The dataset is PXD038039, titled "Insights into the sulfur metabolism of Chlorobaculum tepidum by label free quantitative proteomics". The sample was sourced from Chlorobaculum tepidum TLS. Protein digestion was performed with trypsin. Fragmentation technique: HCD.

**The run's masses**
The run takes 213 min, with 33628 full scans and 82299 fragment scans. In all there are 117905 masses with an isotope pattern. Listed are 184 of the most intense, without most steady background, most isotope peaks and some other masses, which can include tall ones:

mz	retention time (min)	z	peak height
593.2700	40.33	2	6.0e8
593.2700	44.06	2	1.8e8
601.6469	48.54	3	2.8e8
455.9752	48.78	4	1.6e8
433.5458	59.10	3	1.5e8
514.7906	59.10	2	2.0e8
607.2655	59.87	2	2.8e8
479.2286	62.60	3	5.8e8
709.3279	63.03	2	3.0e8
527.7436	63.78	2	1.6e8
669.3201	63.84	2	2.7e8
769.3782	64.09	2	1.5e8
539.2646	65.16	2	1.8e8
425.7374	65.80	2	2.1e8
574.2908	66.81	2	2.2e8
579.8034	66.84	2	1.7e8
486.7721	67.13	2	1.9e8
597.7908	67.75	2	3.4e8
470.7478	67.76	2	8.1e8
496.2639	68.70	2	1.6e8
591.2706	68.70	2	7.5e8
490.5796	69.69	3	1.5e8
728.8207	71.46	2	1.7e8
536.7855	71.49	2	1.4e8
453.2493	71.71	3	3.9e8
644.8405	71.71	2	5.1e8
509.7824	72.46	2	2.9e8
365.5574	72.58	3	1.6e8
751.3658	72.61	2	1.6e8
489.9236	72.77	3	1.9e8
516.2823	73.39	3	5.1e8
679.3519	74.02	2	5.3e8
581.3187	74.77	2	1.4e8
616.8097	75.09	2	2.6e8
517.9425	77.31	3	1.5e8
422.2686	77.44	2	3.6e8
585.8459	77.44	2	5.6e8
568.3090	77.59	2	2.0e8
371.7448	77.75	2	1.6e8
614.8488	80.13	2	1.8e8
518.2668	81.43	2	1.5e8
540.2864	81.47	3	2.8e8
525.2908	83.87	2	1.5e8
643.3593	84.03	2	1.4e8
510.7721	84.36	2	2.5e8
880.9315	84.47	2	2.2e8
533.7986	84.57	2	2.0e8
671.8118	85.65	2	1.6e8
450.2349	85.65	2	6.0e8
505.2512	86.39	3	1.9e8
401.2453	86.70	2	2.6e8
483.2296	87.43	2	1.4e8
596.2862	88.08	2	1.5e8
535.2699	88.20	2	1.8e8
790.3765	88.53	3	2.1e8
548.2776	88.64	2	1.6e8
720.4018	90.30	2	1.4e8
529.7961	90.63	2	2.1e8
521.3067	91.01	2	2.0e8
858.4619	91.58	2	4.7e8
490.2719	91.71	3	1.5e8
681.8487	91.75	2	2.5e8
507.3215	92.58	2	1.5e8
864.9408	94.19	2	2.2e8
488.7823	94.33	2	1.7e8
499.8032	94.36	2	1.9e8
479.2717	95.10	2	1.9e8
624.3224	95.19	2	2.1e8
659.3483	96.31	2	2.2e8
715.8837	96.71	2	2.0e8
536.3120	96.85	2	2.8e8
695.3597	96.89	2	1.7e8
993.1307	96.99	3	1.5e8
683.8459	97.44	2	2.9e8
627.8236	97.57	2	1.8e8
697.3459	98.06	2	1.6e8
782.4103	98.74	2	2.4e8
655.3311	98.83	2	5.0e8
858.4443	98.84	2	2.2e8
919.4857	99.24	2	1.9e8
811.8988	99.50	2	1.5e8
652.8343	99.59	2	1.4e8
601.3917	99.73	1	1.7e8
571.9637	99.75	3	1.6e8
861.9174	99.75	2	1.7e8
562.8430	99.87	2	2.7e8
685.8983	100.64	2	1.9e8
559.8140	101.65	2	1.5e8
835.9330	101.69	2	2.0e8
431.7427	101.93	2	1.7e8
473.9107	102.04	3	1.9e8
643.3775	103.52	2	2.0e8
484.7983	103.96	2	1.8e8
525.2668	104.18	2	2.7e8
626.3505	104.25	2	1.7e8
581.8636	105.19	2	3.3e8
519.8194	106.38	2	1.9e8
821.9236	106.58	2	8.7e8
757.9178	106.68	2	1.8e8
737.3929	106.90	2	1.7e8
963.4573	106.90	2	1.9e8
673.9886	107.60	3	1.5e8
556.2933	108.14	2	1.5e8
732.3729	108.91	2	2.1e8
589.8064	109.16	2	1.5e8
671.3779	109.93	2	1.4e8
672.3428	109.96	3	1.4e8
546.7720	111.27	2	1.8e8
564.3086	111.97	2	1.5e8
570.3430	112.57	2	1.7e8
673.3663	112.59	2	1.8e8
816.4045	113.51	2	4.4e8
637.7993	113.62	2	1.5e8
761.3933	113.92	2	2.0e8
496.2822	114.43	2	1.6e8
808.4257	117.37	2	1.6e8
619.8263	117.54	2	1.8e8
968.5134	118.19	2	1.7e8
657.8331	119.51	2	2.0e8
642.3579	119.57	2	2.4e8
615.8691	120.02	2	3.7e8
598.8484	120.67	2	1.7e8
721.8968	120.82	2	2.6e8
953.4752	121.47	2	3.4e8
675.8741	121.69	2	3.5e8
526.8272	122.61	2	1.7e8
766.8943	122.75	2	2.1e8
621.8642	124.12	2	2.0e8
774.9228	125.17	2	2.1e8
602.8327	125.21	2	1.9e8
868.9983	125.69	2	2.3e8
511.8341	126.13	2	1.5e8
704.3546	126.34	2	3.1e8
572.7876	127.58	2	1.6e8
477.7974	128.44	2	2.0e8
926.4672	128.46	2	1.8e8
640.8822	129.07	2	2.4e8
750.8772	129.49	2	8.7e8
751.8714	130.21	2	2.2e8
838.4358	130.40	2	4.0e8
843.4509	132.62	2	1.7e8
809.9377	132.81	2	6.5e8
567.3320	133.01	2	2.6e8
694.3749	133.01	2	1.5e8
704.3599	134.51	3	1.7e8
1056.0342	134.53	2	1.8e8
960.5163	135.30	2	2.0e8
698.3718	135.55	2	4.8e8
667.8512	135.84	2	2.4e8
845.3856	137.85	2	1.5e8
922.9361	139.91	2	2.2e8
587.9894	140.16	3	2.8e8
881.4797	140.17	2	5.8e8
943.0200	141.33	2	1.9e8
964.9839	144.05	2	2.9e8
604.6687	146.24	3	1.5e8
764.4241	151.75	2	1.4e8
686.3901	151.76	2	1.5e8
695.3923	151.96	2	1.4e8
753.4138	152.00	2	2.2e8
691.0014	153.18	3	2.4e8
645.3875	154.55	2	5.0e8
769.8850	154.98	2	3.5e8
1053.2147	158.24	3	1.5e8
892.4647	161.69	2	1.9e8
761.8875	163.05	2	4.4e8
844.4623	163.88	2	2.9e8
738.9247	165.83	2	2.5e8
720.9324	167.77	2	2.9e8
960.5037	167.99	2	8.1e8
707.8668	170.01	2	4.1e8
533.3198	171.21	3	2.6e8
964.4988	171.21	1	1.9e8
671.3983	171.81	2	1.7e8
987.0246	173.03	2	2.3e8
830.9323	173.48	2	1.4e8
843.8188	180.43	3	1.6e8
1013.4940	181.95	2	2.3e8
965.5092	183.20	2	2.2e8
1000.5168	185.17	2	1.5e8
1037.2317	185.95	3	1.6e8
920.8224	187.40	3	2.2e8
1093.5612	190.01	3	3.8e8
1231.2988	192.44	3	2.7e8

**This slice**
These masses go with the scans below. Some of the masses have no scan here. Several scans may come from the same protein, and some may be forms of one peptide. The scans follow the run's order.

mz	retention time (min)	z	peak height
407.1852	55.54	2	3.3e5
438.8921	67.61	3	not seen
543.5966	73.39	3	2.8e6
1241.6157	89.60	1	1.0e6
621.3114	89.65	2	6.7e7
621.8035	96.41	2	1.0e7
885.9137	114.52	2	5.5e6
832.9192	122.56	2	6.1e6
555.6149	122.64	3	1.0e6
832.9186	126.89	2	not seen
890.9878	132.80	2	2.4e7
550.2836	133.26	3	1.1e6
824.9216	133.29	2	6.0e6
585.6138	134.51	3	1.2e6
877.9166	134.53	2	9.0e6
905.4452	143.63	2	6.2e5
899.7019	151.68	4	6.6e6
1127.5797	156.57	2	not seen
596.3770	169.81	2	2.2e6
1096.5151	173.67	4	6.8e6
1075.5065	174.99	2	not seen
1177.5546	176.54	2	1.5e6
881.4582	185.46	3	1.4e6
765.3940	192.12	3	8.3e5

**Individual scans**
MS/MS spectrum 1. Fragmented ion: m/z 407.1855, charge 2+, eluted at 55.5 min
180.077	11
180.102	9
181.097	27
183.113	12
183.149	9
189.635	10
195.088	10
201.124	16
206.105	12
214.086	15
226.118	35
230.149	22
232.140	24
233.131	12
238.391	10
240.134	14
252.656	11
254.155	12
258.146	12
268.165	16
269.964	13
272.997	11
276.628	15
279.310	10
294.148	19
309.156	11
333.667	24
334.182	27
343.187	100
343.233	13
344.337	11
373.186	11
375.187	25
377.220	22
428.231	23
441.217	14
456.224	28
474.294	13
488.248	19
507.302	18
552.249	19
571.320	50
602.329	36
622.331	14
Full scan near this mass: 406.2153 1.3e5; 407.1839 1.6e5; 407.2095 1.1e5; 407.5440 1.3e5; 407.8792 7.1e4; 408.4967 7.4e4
Fragment assignments: no ion series assigned
Rank 1: no peptide assigned

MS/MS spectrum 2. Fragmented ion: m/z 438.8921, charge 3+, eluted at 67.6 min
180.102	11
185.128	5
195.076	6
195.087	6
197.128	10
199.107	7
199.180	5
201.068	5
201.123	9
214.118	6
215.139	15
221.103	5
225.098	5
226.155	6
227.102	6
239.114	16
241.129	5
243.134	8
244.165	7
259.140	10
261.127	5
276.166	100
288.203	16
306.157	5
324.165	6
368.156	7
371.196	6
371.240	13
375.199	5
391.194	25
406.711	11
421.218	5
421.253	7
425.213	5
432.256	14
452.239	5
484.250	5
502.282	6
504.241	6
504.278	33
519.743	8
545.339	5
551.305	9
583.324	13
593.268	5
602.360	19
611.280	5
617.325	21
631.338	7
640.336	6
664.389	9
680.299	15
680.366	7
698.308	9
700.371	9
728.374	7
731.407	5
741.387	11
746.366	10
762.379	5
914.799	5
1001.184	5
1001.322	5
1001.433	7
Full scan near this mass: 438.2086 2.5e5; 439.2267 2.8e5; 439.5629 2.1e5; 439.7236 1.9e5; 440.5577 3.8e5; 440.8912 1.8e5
Fragment assignments: no ion series assigned
Rank 1: no peptide assigned

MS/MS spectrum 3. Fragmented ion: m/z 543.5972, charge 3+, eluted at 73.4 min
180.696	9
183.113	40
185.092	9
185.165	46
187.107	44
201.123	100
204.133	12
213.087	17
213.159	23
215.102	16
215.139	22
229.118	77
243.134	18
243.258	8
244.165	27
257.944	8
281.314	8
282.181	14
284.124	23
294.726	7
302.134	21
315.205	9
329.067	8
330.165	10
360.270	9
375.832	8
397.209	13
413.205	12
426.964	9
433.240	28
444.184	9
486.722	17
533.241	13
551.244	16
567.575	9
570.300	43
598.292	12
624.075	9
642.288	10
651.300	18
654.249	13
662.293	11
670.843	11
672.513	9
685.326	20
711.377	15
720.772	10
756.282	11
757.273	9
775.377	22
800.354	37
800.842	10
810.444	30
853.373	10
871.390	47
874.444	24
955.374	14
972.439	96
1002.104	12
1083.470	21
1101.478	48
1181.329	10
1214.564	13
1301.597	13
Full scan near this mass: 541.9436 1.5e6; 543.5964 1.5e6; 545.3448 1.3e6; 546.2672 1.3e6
Fragment assignments:
433.240	y4
570.300	y5 +H
685.326	y6 +D
800.354	y7 +D
871.390	y8 +A
972.439	y9 +T
486.722	y9++
1101.478	y10 +E
551.244	y10++
1214.564	y11 +L
1301.597	y12 +S
651.300	y12++
229.118	b2 +LD
642.288	b12++
853.373	y8-H2O
1083.470	y10-H2O
397.209	b4-H2O
201.123	a2
187.107	int VS
215.102	int DV
215.139	int LE-CO
243.134	int LE
284.124	int DVS-H2O
302.134	int DVS
330.165	int SLE
Rank 1: LDVSLETADDHSQAK, very high, 99%

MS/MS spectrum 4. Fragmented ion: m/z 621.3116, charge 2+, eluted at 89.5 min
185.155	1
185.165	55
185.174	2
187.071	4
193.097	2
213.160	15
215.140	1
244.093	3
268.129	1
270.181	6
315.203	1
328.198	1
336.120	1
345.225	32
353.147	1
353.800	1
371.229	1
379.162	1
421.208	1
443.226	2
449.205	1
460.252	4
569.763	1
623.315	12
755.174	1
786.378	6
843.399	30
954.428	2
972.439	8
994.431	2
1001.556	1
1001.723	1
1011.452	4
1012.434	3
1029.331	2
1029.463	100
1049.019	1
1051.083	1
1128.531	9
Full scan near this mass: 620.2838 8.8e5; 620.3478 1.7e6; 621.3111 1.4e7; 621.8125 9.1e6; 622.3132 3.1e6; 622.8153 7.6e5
Fragment assignments:
345.225	y3 +GIR
460.252	y4 +D
623.315	y5 +Y
786.378	y6 +Y
843.399	y7 +G
972.439	y8 +E
1029.463	y9 +G
1128.531	y10 +V
213.160	b2 +LV
270.181	b3 +G
954.428	b9
328.198	y3-NH3
443.226	y4-NH3
1011.452	y9-H2O
1012.434	y9-NH3
185.165	a2
187.071	int GE
244.093	int GEG
336.120	int YDG
449.205	int YDGI
Rank 1: LVGEGYYDGIR, very high, 99%

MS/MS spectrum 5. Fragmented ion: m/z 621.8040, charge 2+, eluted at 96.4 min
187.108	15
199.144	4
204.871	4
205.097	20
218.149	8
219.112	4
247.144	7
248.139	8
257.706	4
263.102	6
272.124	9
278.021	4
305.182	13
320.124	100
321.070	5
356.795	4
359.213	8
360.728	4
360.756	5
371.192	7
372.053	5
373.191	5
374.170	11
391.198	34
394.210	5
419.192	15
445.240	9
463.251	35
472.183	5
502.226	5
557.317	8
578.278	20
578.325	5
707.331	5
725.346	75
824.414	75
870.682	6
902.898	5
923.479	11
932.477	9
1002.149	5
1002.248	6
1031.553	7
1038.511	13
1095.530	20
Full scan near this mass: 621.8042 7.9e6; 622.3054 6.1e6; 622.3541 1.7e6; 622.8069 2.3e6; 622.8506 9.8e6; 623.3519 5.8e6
Fragment assignments: no ion series assigned
Rank 1: none found

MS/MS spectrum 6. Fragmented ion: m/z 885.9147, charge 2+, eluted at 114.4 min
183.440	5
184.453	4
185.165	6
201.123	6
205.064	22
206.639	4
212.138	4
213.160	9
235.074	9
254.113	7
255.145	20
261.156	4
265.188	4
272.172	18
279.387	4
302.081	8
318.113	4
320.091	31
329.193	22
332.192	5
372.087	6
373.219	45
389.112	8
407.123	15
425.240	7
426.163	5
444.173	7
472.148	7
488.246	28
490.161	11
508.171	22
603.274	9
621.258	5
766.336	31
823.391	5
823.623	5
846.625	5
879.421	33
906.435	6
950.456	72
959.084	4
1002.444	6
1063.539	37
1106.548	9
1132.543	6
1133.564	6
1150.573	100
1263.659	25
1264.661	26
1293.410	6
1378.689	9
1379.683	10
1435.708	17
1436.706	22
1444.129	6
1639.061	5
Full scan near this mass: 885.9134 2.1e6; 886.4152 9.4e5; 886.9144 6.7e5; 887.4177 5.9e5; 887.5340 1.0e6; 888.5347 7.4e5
Fragment assignments:
272.172	y2 +PR
373.219	y3 +T
488.246	y4 +D
603.274	y5 +D
766.336	y6 +Y
879.421	y7 +L
950.456	y8 +A
1063.539	y9 +I
1150.573	y10 +S
1263.659	y11 +I
1378.689	y12 +D
1435.708	y13 +G
508.171	b5
621.258	b6 +I
255.145	y2-NH3
318.113	b3-H2O
444.173	b5-CH4SO
490.161	b5-H2O
201.123	int IS
205.064	int M(ox)G
235.074	int SM(ox)
320.091	int M(ox)GD
407.123	int SM(ox)GD
1264.661	y11 M+1
1379.683	y12 M+1
1436.706	y13 M+1
Rank 1: TSM(ox)GDISIALYDDTPR, very high, 99%

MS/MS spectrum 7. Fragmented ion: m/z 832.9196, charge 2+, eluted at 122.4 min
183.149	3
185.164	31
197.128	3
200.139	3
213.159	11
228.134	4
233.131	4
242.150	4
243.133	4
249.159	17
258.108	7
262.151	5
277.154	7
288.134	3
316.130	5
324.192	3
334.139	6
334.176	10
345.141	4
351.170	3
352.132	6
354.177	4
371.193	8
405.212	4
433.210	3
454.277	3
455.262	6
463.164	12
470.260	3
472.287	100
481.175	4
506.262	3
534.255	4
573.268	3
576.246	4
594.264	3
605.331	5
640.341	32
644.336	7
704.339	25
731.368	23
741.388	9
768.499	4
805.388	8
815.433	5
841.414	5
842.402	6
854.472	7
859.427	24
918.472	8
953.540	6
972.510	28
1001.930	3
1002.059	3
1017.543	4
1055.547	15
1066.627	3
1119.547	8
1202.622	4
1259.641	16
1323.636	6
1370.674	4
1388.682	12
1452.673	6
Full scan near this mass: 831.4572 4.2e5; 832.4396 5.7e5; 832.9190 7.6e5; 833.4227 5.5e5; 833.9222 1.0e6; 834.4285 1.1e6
Fragment assignments:
262.151	y2 +SR
472.287	y4 +PL
644.336	y6 +GD
731.368	y7 +S
859.427	y8 +Q
972.510	y9 +I
1119.547	y10 +M(ox)
1323.636	y12 +GF
1452.673	y13 +E
213.159	b2 +VI
454.277	y4-H2O
455.262	y4-NH3
841.414	y8-H2O
842.402	y8-NH3
1055.547	y10-CH4SO
1202.622	y11-CH4SO
1259.641	y12-CH4SO
1388.682	y13-CH4SO
324.192	b3-H2O
185.164	a2
242.150	int IQ
243.133	int IE
316.130	int EGF-H2O
334.139	int EGF
352.132	int GFM(ox)
481.175	int EGFM(ox)
Rank 1: VIEGFM(ox)IQSGDPLSR, very high, 99%
Apparently also in the isolation window: YLGAELVLTPGAQGM(ox)K (2+), giving b2 277.154, b3 334.176, y3 351.170, b4 405.212, b5 534.255, y7 704.339, y8 805.388, y9 918.472, y10 1017.543

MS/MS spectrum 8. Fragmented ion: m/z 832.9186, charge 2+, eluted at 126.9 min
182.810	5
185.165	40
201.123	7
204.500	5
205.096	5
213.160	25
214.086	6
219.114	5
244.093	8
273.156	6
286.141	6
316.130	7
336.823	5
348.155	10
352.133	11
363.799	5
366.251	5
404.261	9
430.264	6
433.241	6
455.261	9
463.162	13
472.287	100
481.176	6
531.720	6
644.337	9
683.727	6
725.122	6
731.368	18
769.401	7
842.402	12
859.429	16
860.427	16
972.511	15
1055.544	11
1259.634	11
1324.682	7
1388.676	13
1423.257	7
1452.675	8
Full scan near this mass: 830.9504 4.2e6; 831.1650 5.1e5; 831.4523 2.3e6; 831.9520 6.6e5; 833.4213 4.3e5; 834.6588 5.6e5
Same precursor as scan 7, but 5 min later. Shared peaks include that scan's b2, y4, y6, y7, y8, y9 and y13.
Fragment assignments:
472.287	y4
644.337	y6 +GD
731.368	y7 +S
859.429	y8 +Q
972.511	y9 +I
1452.675	y13
213.160	b2 +VI
455.261	y4-NH3
842.402	y8-NH3
1055.544	y10-CH4SO
1259.634	y12-CH4SO
1388.676	y13-CH4SO
185.165	a2
201.123	int LS
205.096	int GF
352.133	int GFM(ox)
481.176	int EGFM(ox)
860.427	y8 M+1
Rank 1: VIEGFM(ox)IQSGDPLSR, high, 90%

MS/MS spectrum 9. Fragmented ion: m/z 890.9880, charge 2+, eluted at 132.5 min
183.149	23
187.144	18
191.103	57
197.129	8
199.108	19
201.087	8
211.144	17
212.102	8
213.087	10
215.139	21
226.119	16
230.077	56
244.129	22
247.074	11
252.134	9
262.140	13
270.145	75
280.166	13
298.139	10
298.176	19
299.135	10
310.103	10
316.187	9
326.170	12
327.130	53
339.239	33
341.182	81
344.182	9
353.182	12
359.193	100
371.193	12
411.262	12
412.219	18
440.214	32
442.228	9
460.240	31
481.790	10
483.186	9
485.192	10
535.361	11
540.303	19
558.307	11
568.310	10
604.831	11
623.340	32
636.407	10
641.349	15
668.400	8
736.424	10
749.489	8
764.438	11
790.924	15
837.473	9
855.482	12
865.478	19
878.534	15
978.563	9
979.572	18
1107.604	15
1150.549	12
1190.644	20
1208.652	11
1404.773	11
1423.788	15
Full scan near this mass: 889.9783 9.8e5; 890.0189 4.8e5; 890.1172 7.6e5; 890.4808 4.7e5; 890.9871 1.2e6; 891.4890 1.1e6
Fragment assignments:
191.103	y2 +TA
262.140	y3 +A
359.193	y4 +P
460.240	y5 +T
230.077	b2 +DN
327.130	b3 +P
440.214	b4 +L
568.310	b5 +K
865.478	b8 +PVT
978.563	b9 +I
1107.604	b10 +E
1208.652	b11 +T
604.831	b11++
244.129	y3-H2O
341.182	y4-H2O
442.228	y5-H2O
310.103	b3-NH3
1190.644	b11-H2O
1404.773	b13-H2O
299.135	a3
412.219	a4
183.149	int PL-CO
187.144	int TI-CO
197.129	int PV
199.108	int TP
211.144	int PL
212.102	int NP
215.139	int TI
252.134	int TPA-H2O
270.145	int TPA
280.166	int PVT-H2O
298.176	int PVT
316.187	int TIT
326.170	int TIE-H2O
339.239	int PLK
344.182	int TIE
371.193	int TPAT
411.262	int PVTI
535.361	int PLKPV
540.303	int PVTIE
636.407	int PLKPVT
641.349	int PVTIET
Rank 1: DNPLKPVTIETITPATA, very high, 99%

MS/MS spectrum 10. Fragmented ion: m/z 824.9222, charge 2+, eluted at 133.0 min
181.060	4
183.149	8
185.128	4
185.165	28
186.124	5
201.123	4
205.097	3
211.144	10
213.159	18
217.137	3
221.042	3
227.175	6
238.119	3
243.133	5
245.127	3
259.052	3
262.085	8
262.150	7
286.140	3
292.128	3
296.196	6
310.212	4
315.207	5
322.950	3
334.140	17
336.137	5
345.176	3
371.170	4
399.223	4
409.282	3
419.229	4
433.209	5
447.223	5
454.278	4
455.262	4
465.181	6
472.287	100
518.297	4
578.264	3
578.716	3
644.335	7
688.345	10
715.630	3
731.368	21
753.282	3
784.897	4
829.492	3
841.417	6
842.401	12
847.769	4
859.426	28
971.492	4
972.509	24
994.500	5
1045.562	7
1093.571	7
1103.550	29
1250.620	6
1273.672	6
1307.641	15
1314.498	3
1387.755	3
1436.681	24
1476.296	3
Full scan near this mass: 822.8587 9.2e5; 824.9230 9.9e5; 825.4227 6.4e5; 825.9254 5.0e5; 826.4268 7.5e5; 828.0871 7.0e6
Against scan 8, the neutral mass is about 15.99 Da lighter. Recurring here: scan 8's b2, y4, y6, y7, y8 and y9. Shifted by that mass: that scan's y13 to 1436.681.
Fragment assignments:
262.150	y2 +SR
472.287	y4 +PL
644.335	y6 +GD
731.368	y7 +S
859.426	y8 +Q
972.509	y9 +I
1103.550	y10 +M
1250.620	y11 +F
1307.641	y12 +G
1436.681	y13 +E
213.159	b2 +VI
399.223	b4 +EG
245.127	y2-NH3
454.278	y4-H2O
455.262	y4-NH3
841.417	y8-H2O
842.401	y8-NH3
185.165	a2
183.149	int PL-CO
201.123	int LS
205.097	int GF
211.144	int PL
243.133	int IE
334.140	int EGF
336.137	int GFM
447.223	int IEGF
465.181	int EGFM
Rank 1: VIEGFMIQSGDPLSR, very high, 99%

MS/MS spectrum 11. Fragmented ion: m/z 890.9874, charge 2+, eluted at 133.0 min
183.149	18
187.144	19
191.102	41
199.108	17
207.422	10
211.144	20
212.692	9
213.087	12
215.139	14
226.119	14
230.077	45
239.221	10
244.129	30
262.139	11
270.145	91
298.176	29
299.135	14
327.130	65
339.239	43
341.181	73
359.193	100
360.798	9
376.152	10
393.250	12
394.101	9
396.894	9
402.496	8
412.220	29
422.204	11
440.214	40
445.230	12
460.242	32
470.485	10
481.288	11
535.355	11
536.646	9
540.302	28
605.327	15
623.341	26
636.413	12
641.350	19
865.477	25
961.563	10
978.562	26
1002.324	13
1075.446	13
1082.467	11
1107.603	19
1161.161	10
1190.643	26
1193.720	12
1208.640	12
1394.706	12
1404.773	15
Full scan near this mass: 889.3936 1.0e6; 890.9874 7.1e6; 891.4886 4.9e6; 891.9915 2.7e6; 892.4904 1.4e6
The same precursor as scan 9. Recurring here: scan 9's b4, b8, b9, b10, y2, y3, y4 and y5.
Fragment assignments:
191.102	y2 +TA
262.139	y3 +A
359.193	y4 +P
460.242	y5 +T
230.077	b2 +DN
327.130	b3 +P
440.214	b4 +L
865.477	b8
978.562	b9 +I
1107.603	b10 +E
244.129	y3-H2O
341.181	y4-H2O
422.204	b4-H2O
1190.643	b11-H2O
1404.773	b13-H2O
299.135	a3
412.220	a4
183.149	int PL-CO
187.144	int TI-CO
199.108	int TP
211.144	int PL
215.139	int TI
270.145	int TPA
298.176	int PVT
339.239	int PLK
445.230	int TIET
540.302	int PVTIE
641.350	int PVTIET
Rank 1: DNPLKPVTIETITPATA, very high, 99%

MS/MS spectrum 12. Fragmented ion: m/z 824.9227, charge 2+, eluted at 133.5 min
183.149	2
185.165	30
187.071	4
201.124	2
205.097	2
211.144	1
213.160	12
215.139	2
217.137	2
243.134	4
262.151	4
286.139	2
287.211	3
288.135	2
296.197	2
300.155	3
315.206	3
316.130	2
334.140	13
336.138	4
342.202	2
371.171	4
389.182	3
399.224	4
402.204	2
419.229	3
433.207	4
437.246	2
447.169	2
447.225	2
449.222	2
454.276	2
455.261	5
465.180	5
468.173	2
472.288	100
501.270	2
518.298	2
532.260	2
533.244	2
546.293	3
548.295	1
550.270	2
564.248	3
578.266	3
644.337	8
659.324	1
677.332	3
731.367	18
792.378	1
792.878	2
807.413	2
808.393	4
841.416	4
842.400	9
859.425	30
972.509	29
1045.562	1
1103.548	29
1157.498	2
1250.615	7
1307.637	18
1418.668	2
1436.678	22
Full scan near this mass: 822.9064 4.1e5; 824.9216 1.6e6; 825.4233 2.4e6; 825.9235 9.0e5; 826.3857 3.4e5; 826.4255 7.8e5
Same precursor as scan 10. Recurring here: that scan's y6, y7, y8, y9, y10, y11, y12 and y13.
Fragment assignments:
262.151	y2 +SR
472.288	y4 +PL
644.337	y6 +GD
731.367	y7 +S
859.425	y8 +Q
972.509	y9 +I
1103.548	y10 +M
1250.615	y11 +F
1307.637	y12 +G
1436.678	y13 +E
213.160	b2 +VI
342.202	b3 +E
399.224	b4 +G
546.293	b5 +F
677.332	b6 +M
454.276	y4-H2O
455.261	y4-NH3
841.416	y8-H2O
842.400	y8-NH3
1418.668	y13-H2O
659.324	b6-H2O
185.165	a2
518.298	a5
183.149	int PL-CO
187.071	int EG
201.124	int LS
205.097	int GF
211.144	int PL
215.139	int IE-CO
243.134	int IE
300.155	int IEG
316.130	int EGF-H2O
334.140	int EGF
336.138	int GFM
447.225	int IEGF
449.222	int GFMI
465.180	int EGFM
Rank 1: VIEGFMIQSGDPLSR, very high, 99%

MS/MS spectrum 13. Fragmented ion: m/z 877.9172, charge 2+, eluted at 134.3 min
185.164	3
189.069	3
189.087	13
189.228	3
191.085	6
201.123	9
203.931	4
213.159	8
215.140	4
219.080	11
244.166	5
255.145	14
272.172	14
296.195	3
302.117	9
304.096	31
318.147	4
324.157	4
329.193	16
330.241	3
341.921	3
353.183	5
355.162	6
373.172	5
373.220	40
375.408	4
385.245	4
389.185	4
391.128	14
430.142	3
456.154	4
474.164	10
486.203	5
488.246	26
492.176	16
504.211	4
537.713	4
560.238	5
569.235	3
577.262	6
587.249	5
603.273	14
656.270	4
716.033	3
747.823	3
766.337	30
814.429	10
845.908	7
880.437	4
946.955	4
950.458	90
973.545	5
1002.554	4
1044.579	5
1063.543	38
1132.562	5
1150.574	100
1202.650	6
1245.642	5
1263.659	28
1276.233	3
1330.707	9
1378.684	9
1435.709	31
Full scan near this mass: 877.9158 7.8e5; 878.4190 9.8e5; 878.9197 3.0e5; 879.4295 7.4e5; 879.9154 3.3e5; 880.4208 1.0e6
Relative to scan 6, this peptide measures about 16.00 Da lighter. The peaks in common include scan 6's y5, y6, y8, y9, y10, y11, y12 and y13. Moved by the same mass: that scan's b5 to 492.176.
Fragment assignments:
272.172	y2 +PR
373.220	y3 +T
488.246	y4 +D
603.273	y5 +D
766.337	y6 +Y
950.458	y8 +AL
1063.543	y9 +I
1150.574	y10 +S
1263.659	y11 +I
1378.684	y12 +D
1435.709	y13 +G
189.087	b2 +TS
492.176	b5 +MGD
255.145	y2-NH3
1132.562	y10-H2O
1245.642	y11-H2O
302.117	b3-H2O
474.164	b5-H2O
587.249	b6-H2O
189.069	int MG
191.085	int SM-CO
201.123	int IS
219.080	int SM
304.096	int MGD
373.172	int GDIS
385.245	int ISIA
391.128	int SMGD
Rank 1: TSMGDISIALYDDTPR, very high, 99%

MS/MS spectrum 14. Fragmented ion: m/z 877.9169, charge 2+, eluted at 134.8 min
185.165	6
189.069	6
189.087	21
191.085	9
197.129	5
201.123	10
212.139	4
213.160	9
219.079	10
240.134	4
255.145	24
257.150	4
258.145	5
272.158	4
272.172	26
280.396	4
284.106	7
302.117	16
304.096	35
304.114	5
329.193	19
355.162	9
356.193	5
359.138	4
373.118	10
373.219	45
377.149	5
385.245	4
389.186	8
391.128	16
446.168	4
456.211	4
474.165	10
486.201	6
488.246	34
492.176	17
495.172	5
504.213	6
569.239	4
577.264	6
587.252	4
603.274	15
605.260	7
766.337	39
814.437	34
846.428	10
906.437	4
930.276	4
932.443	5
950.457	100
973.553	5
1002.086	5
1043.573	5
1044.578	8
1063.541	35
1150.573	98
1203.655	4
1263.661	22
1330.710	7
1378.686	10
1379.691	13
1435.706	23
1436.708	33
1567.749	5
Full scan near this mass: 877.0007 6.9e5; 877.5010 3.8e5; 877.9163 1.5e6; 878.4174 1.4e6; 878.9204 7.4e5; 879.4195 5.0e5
Same precursor as scan 13. The peaks in common include scan 13's y5, y6, y8, y9, y10, y11, y12 and y13.
Fragment assignments:
272.172	y2 +PR
373.219	y3 +T
488.246	y4 +D
603.274	y5 +D
766.337	y6 +Y
950.457	y8 +AL
1063.541	y9 +I
1150.573	y10 +S
1263.661	y11 +I
1378.686	y12 +D
1435.706	y13 +G
189.087	b2 +TS
377.149	b4 +MG
492.176	b5 +D
605.260	b6 +I
255.145	y2-NH3
356.193	y3-NH3
932.443	y8-H2O
302.117	b3-H2O
359.138	b4-H2O
474.165	b5-H2O
587.252	b6-H2O
577.264	a6
189.069	int MG
191.085	int SM-CO
201.123	int IS
219.079	int SM
304.096	int MGD
385.245	int ISIA
391.128	int SMGD
495.172	int YDDT
1379.691	y12 M+1
1436.708	y13 M+1
Rank 1: TSMGDISIALYDDTPR, very high, 99%

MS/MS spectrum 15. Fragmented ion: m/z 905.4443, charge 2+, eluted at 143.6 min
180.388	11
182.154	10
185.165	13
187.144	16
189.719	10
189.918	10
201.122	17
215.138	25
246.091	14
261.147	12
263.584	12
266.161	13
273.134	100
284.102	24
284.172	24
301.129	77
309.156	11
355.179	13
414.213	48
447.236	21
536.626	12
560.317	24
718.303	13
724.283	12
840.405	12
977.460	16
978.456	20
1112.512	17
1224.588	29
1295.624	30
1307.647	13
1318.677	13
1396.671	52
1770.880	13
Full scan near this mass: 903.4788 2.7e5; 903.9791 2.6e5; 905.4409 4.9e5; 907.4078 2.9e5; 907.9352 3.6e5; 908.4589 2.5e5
Fragment assignments: no ion series assigned
Rank 1: none found

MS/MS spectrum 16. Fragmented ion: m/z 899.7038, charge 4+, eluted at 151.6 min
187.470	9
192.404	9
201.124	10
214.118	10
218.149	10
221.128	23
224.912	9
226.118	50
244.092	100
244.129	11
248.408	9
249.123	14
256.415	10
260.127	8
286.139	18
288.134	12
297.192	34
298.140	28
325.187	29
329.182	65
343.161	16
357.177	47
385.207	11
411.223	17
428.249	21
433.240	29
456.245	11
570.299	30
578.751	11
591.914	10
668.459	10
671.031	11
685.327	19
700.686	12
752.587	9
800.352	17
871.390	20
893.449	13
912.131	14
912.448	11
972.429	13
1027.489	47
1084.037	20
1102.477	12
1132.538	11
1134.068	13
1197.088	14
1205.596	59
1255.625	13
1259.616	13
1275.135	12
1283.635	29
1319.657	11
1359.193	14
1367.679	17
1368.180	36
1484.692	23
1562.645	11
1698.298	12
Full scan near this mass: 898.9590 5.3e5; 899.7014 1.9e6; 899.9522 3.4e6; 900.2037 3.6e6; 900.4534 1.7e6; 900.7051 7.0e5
Against scan 3, the neutral mass is about 1967.02 Da heavier. The peaks in common include scan 3's y4, y5, y6, y7, y8 and y9.
Fragment assignments:
218.149	y2 +AK
433.240	y4 +SQ
570.299	y5 +H
685.327	y6 +D
800.352	y7 +D
871.390	y8 +A
972.429	y9 +T
1027.489	y19++
1084.037	y20++ +L
1205.596	y23++ +GSV
1283.635	y25++ +GV
1367.679	y27++ +PA
912.131	y27+++
244.092	b3 +AGD
357.177	b4 +L
456.245	b5 +V
201.124	y2-NH3
329.182	y3-NH3
1197.088	y23-NH3++
1275.135	y25-NH3++
428.249	a5
214.118	int GVG
221.128	int FT-CO
226.118	int PAG
244.129	int VGS
249.123	int FT
286.139	int GDL
325.187	int PAGV
385.207	int GDLV
1368.180	y27++ M+1
Rank 1: AGDLVFTGTPAGVGSVLPGDRLDVSLETADDHSQAK, high, 90%

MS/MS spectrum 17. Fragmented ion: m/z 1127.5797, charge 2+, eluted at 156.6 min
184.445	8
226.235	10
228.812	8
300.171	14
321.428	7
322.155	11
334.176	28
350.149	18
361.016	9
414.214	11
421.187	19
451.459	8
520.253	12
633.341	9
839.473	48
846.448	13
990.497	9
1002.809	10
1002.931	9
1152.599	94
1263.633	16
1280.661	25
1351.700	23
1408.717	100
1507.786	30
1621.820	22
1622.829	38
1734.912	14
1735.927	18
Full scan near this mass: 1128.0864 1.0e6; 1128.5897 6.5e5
Fragment assignments: no ion series assigned
Rank 1: no confident match

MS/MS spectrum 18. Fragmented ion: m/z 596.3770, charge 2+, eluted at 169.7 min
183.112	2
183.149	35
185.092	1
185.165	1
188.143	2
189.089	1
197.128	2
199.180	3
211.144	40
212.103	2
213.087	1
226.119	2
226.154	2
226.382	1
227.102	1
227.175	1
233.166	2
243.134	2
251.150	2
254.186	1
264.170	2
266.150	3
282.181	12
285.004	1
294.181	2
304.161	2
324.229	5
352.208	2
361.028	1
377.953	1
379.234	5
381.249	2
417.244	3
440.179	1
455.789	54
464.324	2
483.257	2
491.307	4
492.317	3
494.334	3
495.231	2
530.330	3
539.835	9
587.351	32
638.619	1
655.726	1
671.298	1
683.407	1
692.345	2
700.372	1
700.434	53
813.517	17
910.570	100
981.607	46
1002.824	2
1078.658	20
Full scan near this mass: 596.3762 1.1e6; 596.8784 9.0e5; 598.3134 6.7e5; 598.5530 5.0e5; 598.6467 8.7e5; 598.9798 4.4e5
Fragment assignments:
304.161	y2 +ER
417.244	y3 +L
530.330	y4 +L
587.351	y5 +G
294.181	y5++
700.434	y6 +L
813.517	y7 +I
910.570	y8 +P
455.789	y8++
981.607	y9 +A
491.307	y9++
1078.658	y10 +P
539.835	y10++
211.144	b2 +IP
282.181	b3 +A
379.234	b4 +P
492.317	b5 +I
683.407	y6-NH3
264.170	b3-H2O
183.149	a2
254.186	a3
464.324	a5
199.180	int IL-CO
227.175	int IL
243.134	int LE
266.150	int PAP
324.229	int PIL
381.249	int PILG
494.334	int PILGL
Rank 1: IPAPILGLLER, very high, 99%

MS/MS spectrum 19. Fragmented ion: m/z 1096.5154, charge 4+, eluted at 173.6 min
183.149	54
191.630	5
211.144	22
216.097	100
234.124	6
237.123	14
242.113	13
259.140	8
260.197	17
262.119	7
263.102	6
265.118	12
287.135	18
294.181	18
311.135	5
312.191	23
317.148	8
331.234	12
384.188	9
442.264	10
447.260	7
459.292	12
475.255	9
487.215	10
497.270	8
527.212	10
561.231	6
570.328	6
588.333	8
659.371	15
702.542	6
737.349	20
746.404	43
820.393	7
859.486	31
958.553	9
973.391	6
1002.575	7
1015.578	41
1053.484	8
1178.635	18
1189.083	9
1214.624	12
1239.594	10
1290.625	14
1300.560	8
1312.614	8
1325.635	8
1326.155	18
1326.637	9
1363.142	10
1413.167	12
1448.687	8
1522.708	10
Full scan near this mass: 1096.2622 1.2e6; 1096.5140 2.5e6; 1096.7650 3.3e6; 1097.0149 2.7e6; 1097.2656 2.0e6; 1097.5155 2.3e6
Fragment assignments: no ion series assigned
Rank 1: unassigned

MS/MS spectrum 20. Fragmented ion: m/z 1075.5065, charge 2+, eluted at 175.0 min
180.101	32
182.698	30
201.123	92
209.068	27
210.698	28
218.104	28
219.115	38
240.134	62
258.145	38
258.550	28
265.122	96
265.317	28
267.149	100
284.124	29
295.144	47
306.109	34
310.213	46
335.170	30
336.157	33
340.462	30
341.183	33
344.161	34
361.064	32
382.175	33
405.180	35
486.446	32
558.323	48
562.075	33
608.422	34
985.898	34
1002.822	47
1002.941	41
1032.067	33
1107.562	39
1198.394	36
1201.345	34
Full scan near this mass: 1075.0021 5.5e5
Fragment assignments: no ion series assigned
Rank 1: no reliable match

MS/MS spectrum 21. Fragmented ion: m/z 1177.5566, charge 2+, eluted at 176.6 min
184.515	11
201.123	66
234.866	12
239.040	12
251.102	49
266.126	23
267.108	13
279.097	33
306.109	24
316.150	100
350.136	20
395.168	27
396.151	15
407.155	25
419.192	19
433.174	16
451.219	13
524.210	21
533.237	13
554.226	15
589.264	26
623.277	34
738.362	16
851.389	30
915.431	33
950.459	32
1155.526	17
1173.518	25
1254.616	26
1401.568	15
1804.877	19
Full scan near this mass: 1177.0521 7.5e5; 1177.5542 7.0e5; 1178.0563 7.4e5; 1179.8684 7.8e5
Fragment assignments: no ion series assigned
Rank 1: unidentified

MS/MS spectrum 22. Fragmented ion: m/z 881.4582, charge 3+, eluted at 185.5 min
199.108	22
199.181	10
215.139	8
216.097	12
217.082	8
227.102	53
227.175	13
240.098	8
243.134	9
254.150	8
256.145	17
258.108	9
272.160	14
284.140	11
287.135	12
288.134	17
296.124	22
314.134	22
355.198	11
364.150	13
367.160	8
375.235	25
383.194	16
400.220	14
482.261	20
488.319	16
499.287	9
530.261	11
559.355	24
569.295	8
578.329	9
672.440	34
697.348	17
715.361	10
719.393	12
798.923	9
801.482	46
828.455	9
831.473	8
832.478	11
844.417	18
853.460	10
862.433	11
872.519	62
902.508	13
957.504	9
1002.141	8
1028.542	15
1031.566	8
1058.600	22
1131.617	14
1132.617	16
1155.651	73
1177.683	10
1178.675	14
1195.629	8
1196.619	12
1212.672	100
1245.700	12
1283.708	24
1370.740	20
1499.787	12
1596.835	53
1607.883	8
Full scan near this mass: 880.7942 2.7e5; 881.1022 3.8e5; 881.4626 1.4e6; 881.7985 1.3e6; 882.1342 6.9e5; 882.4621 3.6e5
Fragment assignments:
375.235	y3 +SLR
488.319	y4 +I
559.355	y5 +A
672.440	y6 +L
801.482	y7 +E
872.519	y8 +A
1058.600	y9 +W
1155.651	y10 +P
578.329	y10++
1212.672	y11 +G
1283.708	y12 +A
1370.740	y13 +S
1499.787	y14 +E
1596.835	y15 +P
798.923	y15++
216.097	b2 +QS
287.135	b3 +A
400.220	b4 +L
499.287	b5 +V
715.361	b7 +SE
862.433	b8 +F
383.194	b4-NH3
482.261	b5-NH3
569.295	b6-NH3
697.348	b7-H2O
844.417	b8-H2O
957.504	b9-H2O
1028.542	b10-H2O
199.108	int PE-CO
215.139	int EL-CO
217.082	int SE
227.102	int PE
243.134	int EL
254.150	int SAL-H2O
256.145	int PW-CO
272.160	int SAL
284.140	int PW
296.124	int PES-H2O
314.134	int PES
364.150	int SEF
Rank 1: QSALVSEFIAPESAGPWAELAISLR, high, 90%

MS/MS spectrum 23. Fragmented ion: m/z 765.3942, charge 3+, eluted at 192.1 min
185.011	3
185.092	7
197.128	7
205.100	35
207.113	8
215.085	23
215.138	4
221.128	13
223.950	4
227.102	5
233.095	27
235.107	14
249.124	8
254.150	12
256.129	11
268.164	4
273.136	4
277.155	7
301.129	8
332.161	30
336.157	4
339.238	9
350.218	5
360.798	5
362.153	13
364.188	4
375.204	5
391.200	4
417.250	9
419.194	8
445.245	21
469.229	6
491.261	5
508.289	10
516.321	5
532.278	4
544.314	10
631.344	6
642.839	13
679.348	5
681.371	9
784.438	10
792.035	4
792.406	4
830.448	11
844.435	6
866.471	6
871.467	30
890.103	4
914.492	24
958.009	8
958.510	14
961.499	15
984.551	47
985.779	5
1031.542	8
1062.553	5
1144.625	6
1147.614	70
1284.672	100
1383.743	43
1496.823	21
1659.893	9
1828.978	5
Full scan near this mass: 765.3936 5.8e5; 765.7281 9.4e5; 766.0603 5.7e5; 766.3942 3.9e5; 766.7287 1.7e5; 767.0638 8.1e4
Fragment assignments:
508.289	y4
784.438	y6 +YI
871.467	y7 +S
984.551	y8 +L
1147.614	y9 +Y
1284.672	y10 +H
642.839	y10++
1383.743	y11 +V
1496.823	y12 +L
1659.893	y13 +Y
830.448	y13++
914.492	y15++ +PA
958.009	y16++ +S
1031.542	y17++ +F
233.095	b2 +MT
491.261	y4-NH3
215.085	b2-H2O
362.153	b3-H2O
205.100	a2
185.092	int SP
207.113	int FS-CO
221.128	int TF-CO
235.107	int FS
249.124	int TF
256.129	int SPA
273.136	int HY-CO
277.155	int YL
301.129	int HY
332.161	int FSP
336.157	int TFS
350.218	int LVH
364.188	int YLS
419.194	int SPAY
445.245	int PAYL
544.314	int PAYLV
681.371	int PAYLVH
958.510	y16++ M+1
Rank 1: MTFSPAYLVHYLSYIYGLR, very high, 99%

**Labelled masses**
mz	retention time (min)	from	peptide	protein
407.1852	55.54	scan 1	no label	-
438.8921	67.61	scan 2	no label	-
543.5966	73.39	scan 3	LDVSLETADDHSQAK	Fumarylacetoacetate hydrolase family protein (Q8KDK4)
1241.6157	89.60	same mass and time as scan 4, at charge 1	LVGEGYYDGIR	ppiA
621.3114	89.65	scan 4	LVGEGYYDGIR	ppiA
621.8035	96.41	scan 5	no label	-
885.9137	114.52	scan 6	TSM(ox)GDISIALYDDTPR	ppiA
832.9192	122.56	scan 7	VIEGFM(ox)IQSGDPLSR	ppiA
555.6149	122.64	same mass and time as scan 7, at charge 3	VIEGFM(ox)IQSGDPLSR	ppiA
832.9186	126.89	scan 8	VIEGFM(ox)IQSGDPLSR	ppiA
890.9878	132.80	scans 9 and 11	DNPLKPVTIETITPATA	ppiA
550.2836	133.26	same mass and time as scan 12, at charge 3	VIEGFMIQSGDPLSR	ppiA
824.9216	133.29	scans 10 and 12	VIEGFMIQSGDPLSR	ppiA
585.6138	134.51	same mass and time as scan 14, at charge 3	TSMGDISIALYDDTPR	ppiA
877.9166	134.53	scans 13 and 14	TSMGDISIALYDDTPR	ppiA
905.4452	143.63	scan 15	no label	-
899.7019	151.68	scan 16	AGDLVFTGTPAGVGSVLPGDRLDVSLETADDHSQAK	Fumarylacetoacetate hydrolase family protein (Q8KDK4)
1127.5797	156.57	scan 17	no label	-
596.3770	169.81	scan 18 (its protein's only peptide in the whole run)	IPAPILGLLER	Polysulfide reductase, subunit C, putative (Q8KF38) (rests on one peptide)
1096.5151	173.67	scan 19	no label	-
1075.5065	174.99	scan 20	no label	-
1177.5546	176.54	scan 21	no label	-
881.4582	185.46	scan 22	QSALVSEFIAPESAGPWAELAISLR	Fumarylacetoacetate hydrolase family protein (Q8KDK4)
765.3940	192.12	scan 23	MTFSPAYLVHYLSYIYGLR	Fumarylacetoacetate hydrolase family protein (Q8KDK4)

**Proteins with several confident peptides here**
- Scans 3, 16, 22 and 23: 4 peptides of Fumarylacetoacetate hydrolase family protein (CT1043, Q8KDK4). These scans cover residues 135-159 and 173-227 of its 237 residues.
- Scans 4, 6, 7, 8, 9, 10, 11, 12, 13 and 14: 4 peptides of Peptidyl-prolyl cis-trans isomerase (ppiA, Q8KBH4). These scans cover residues 9-24, 32-42, 46-60 and 146-162 of its 162 residues.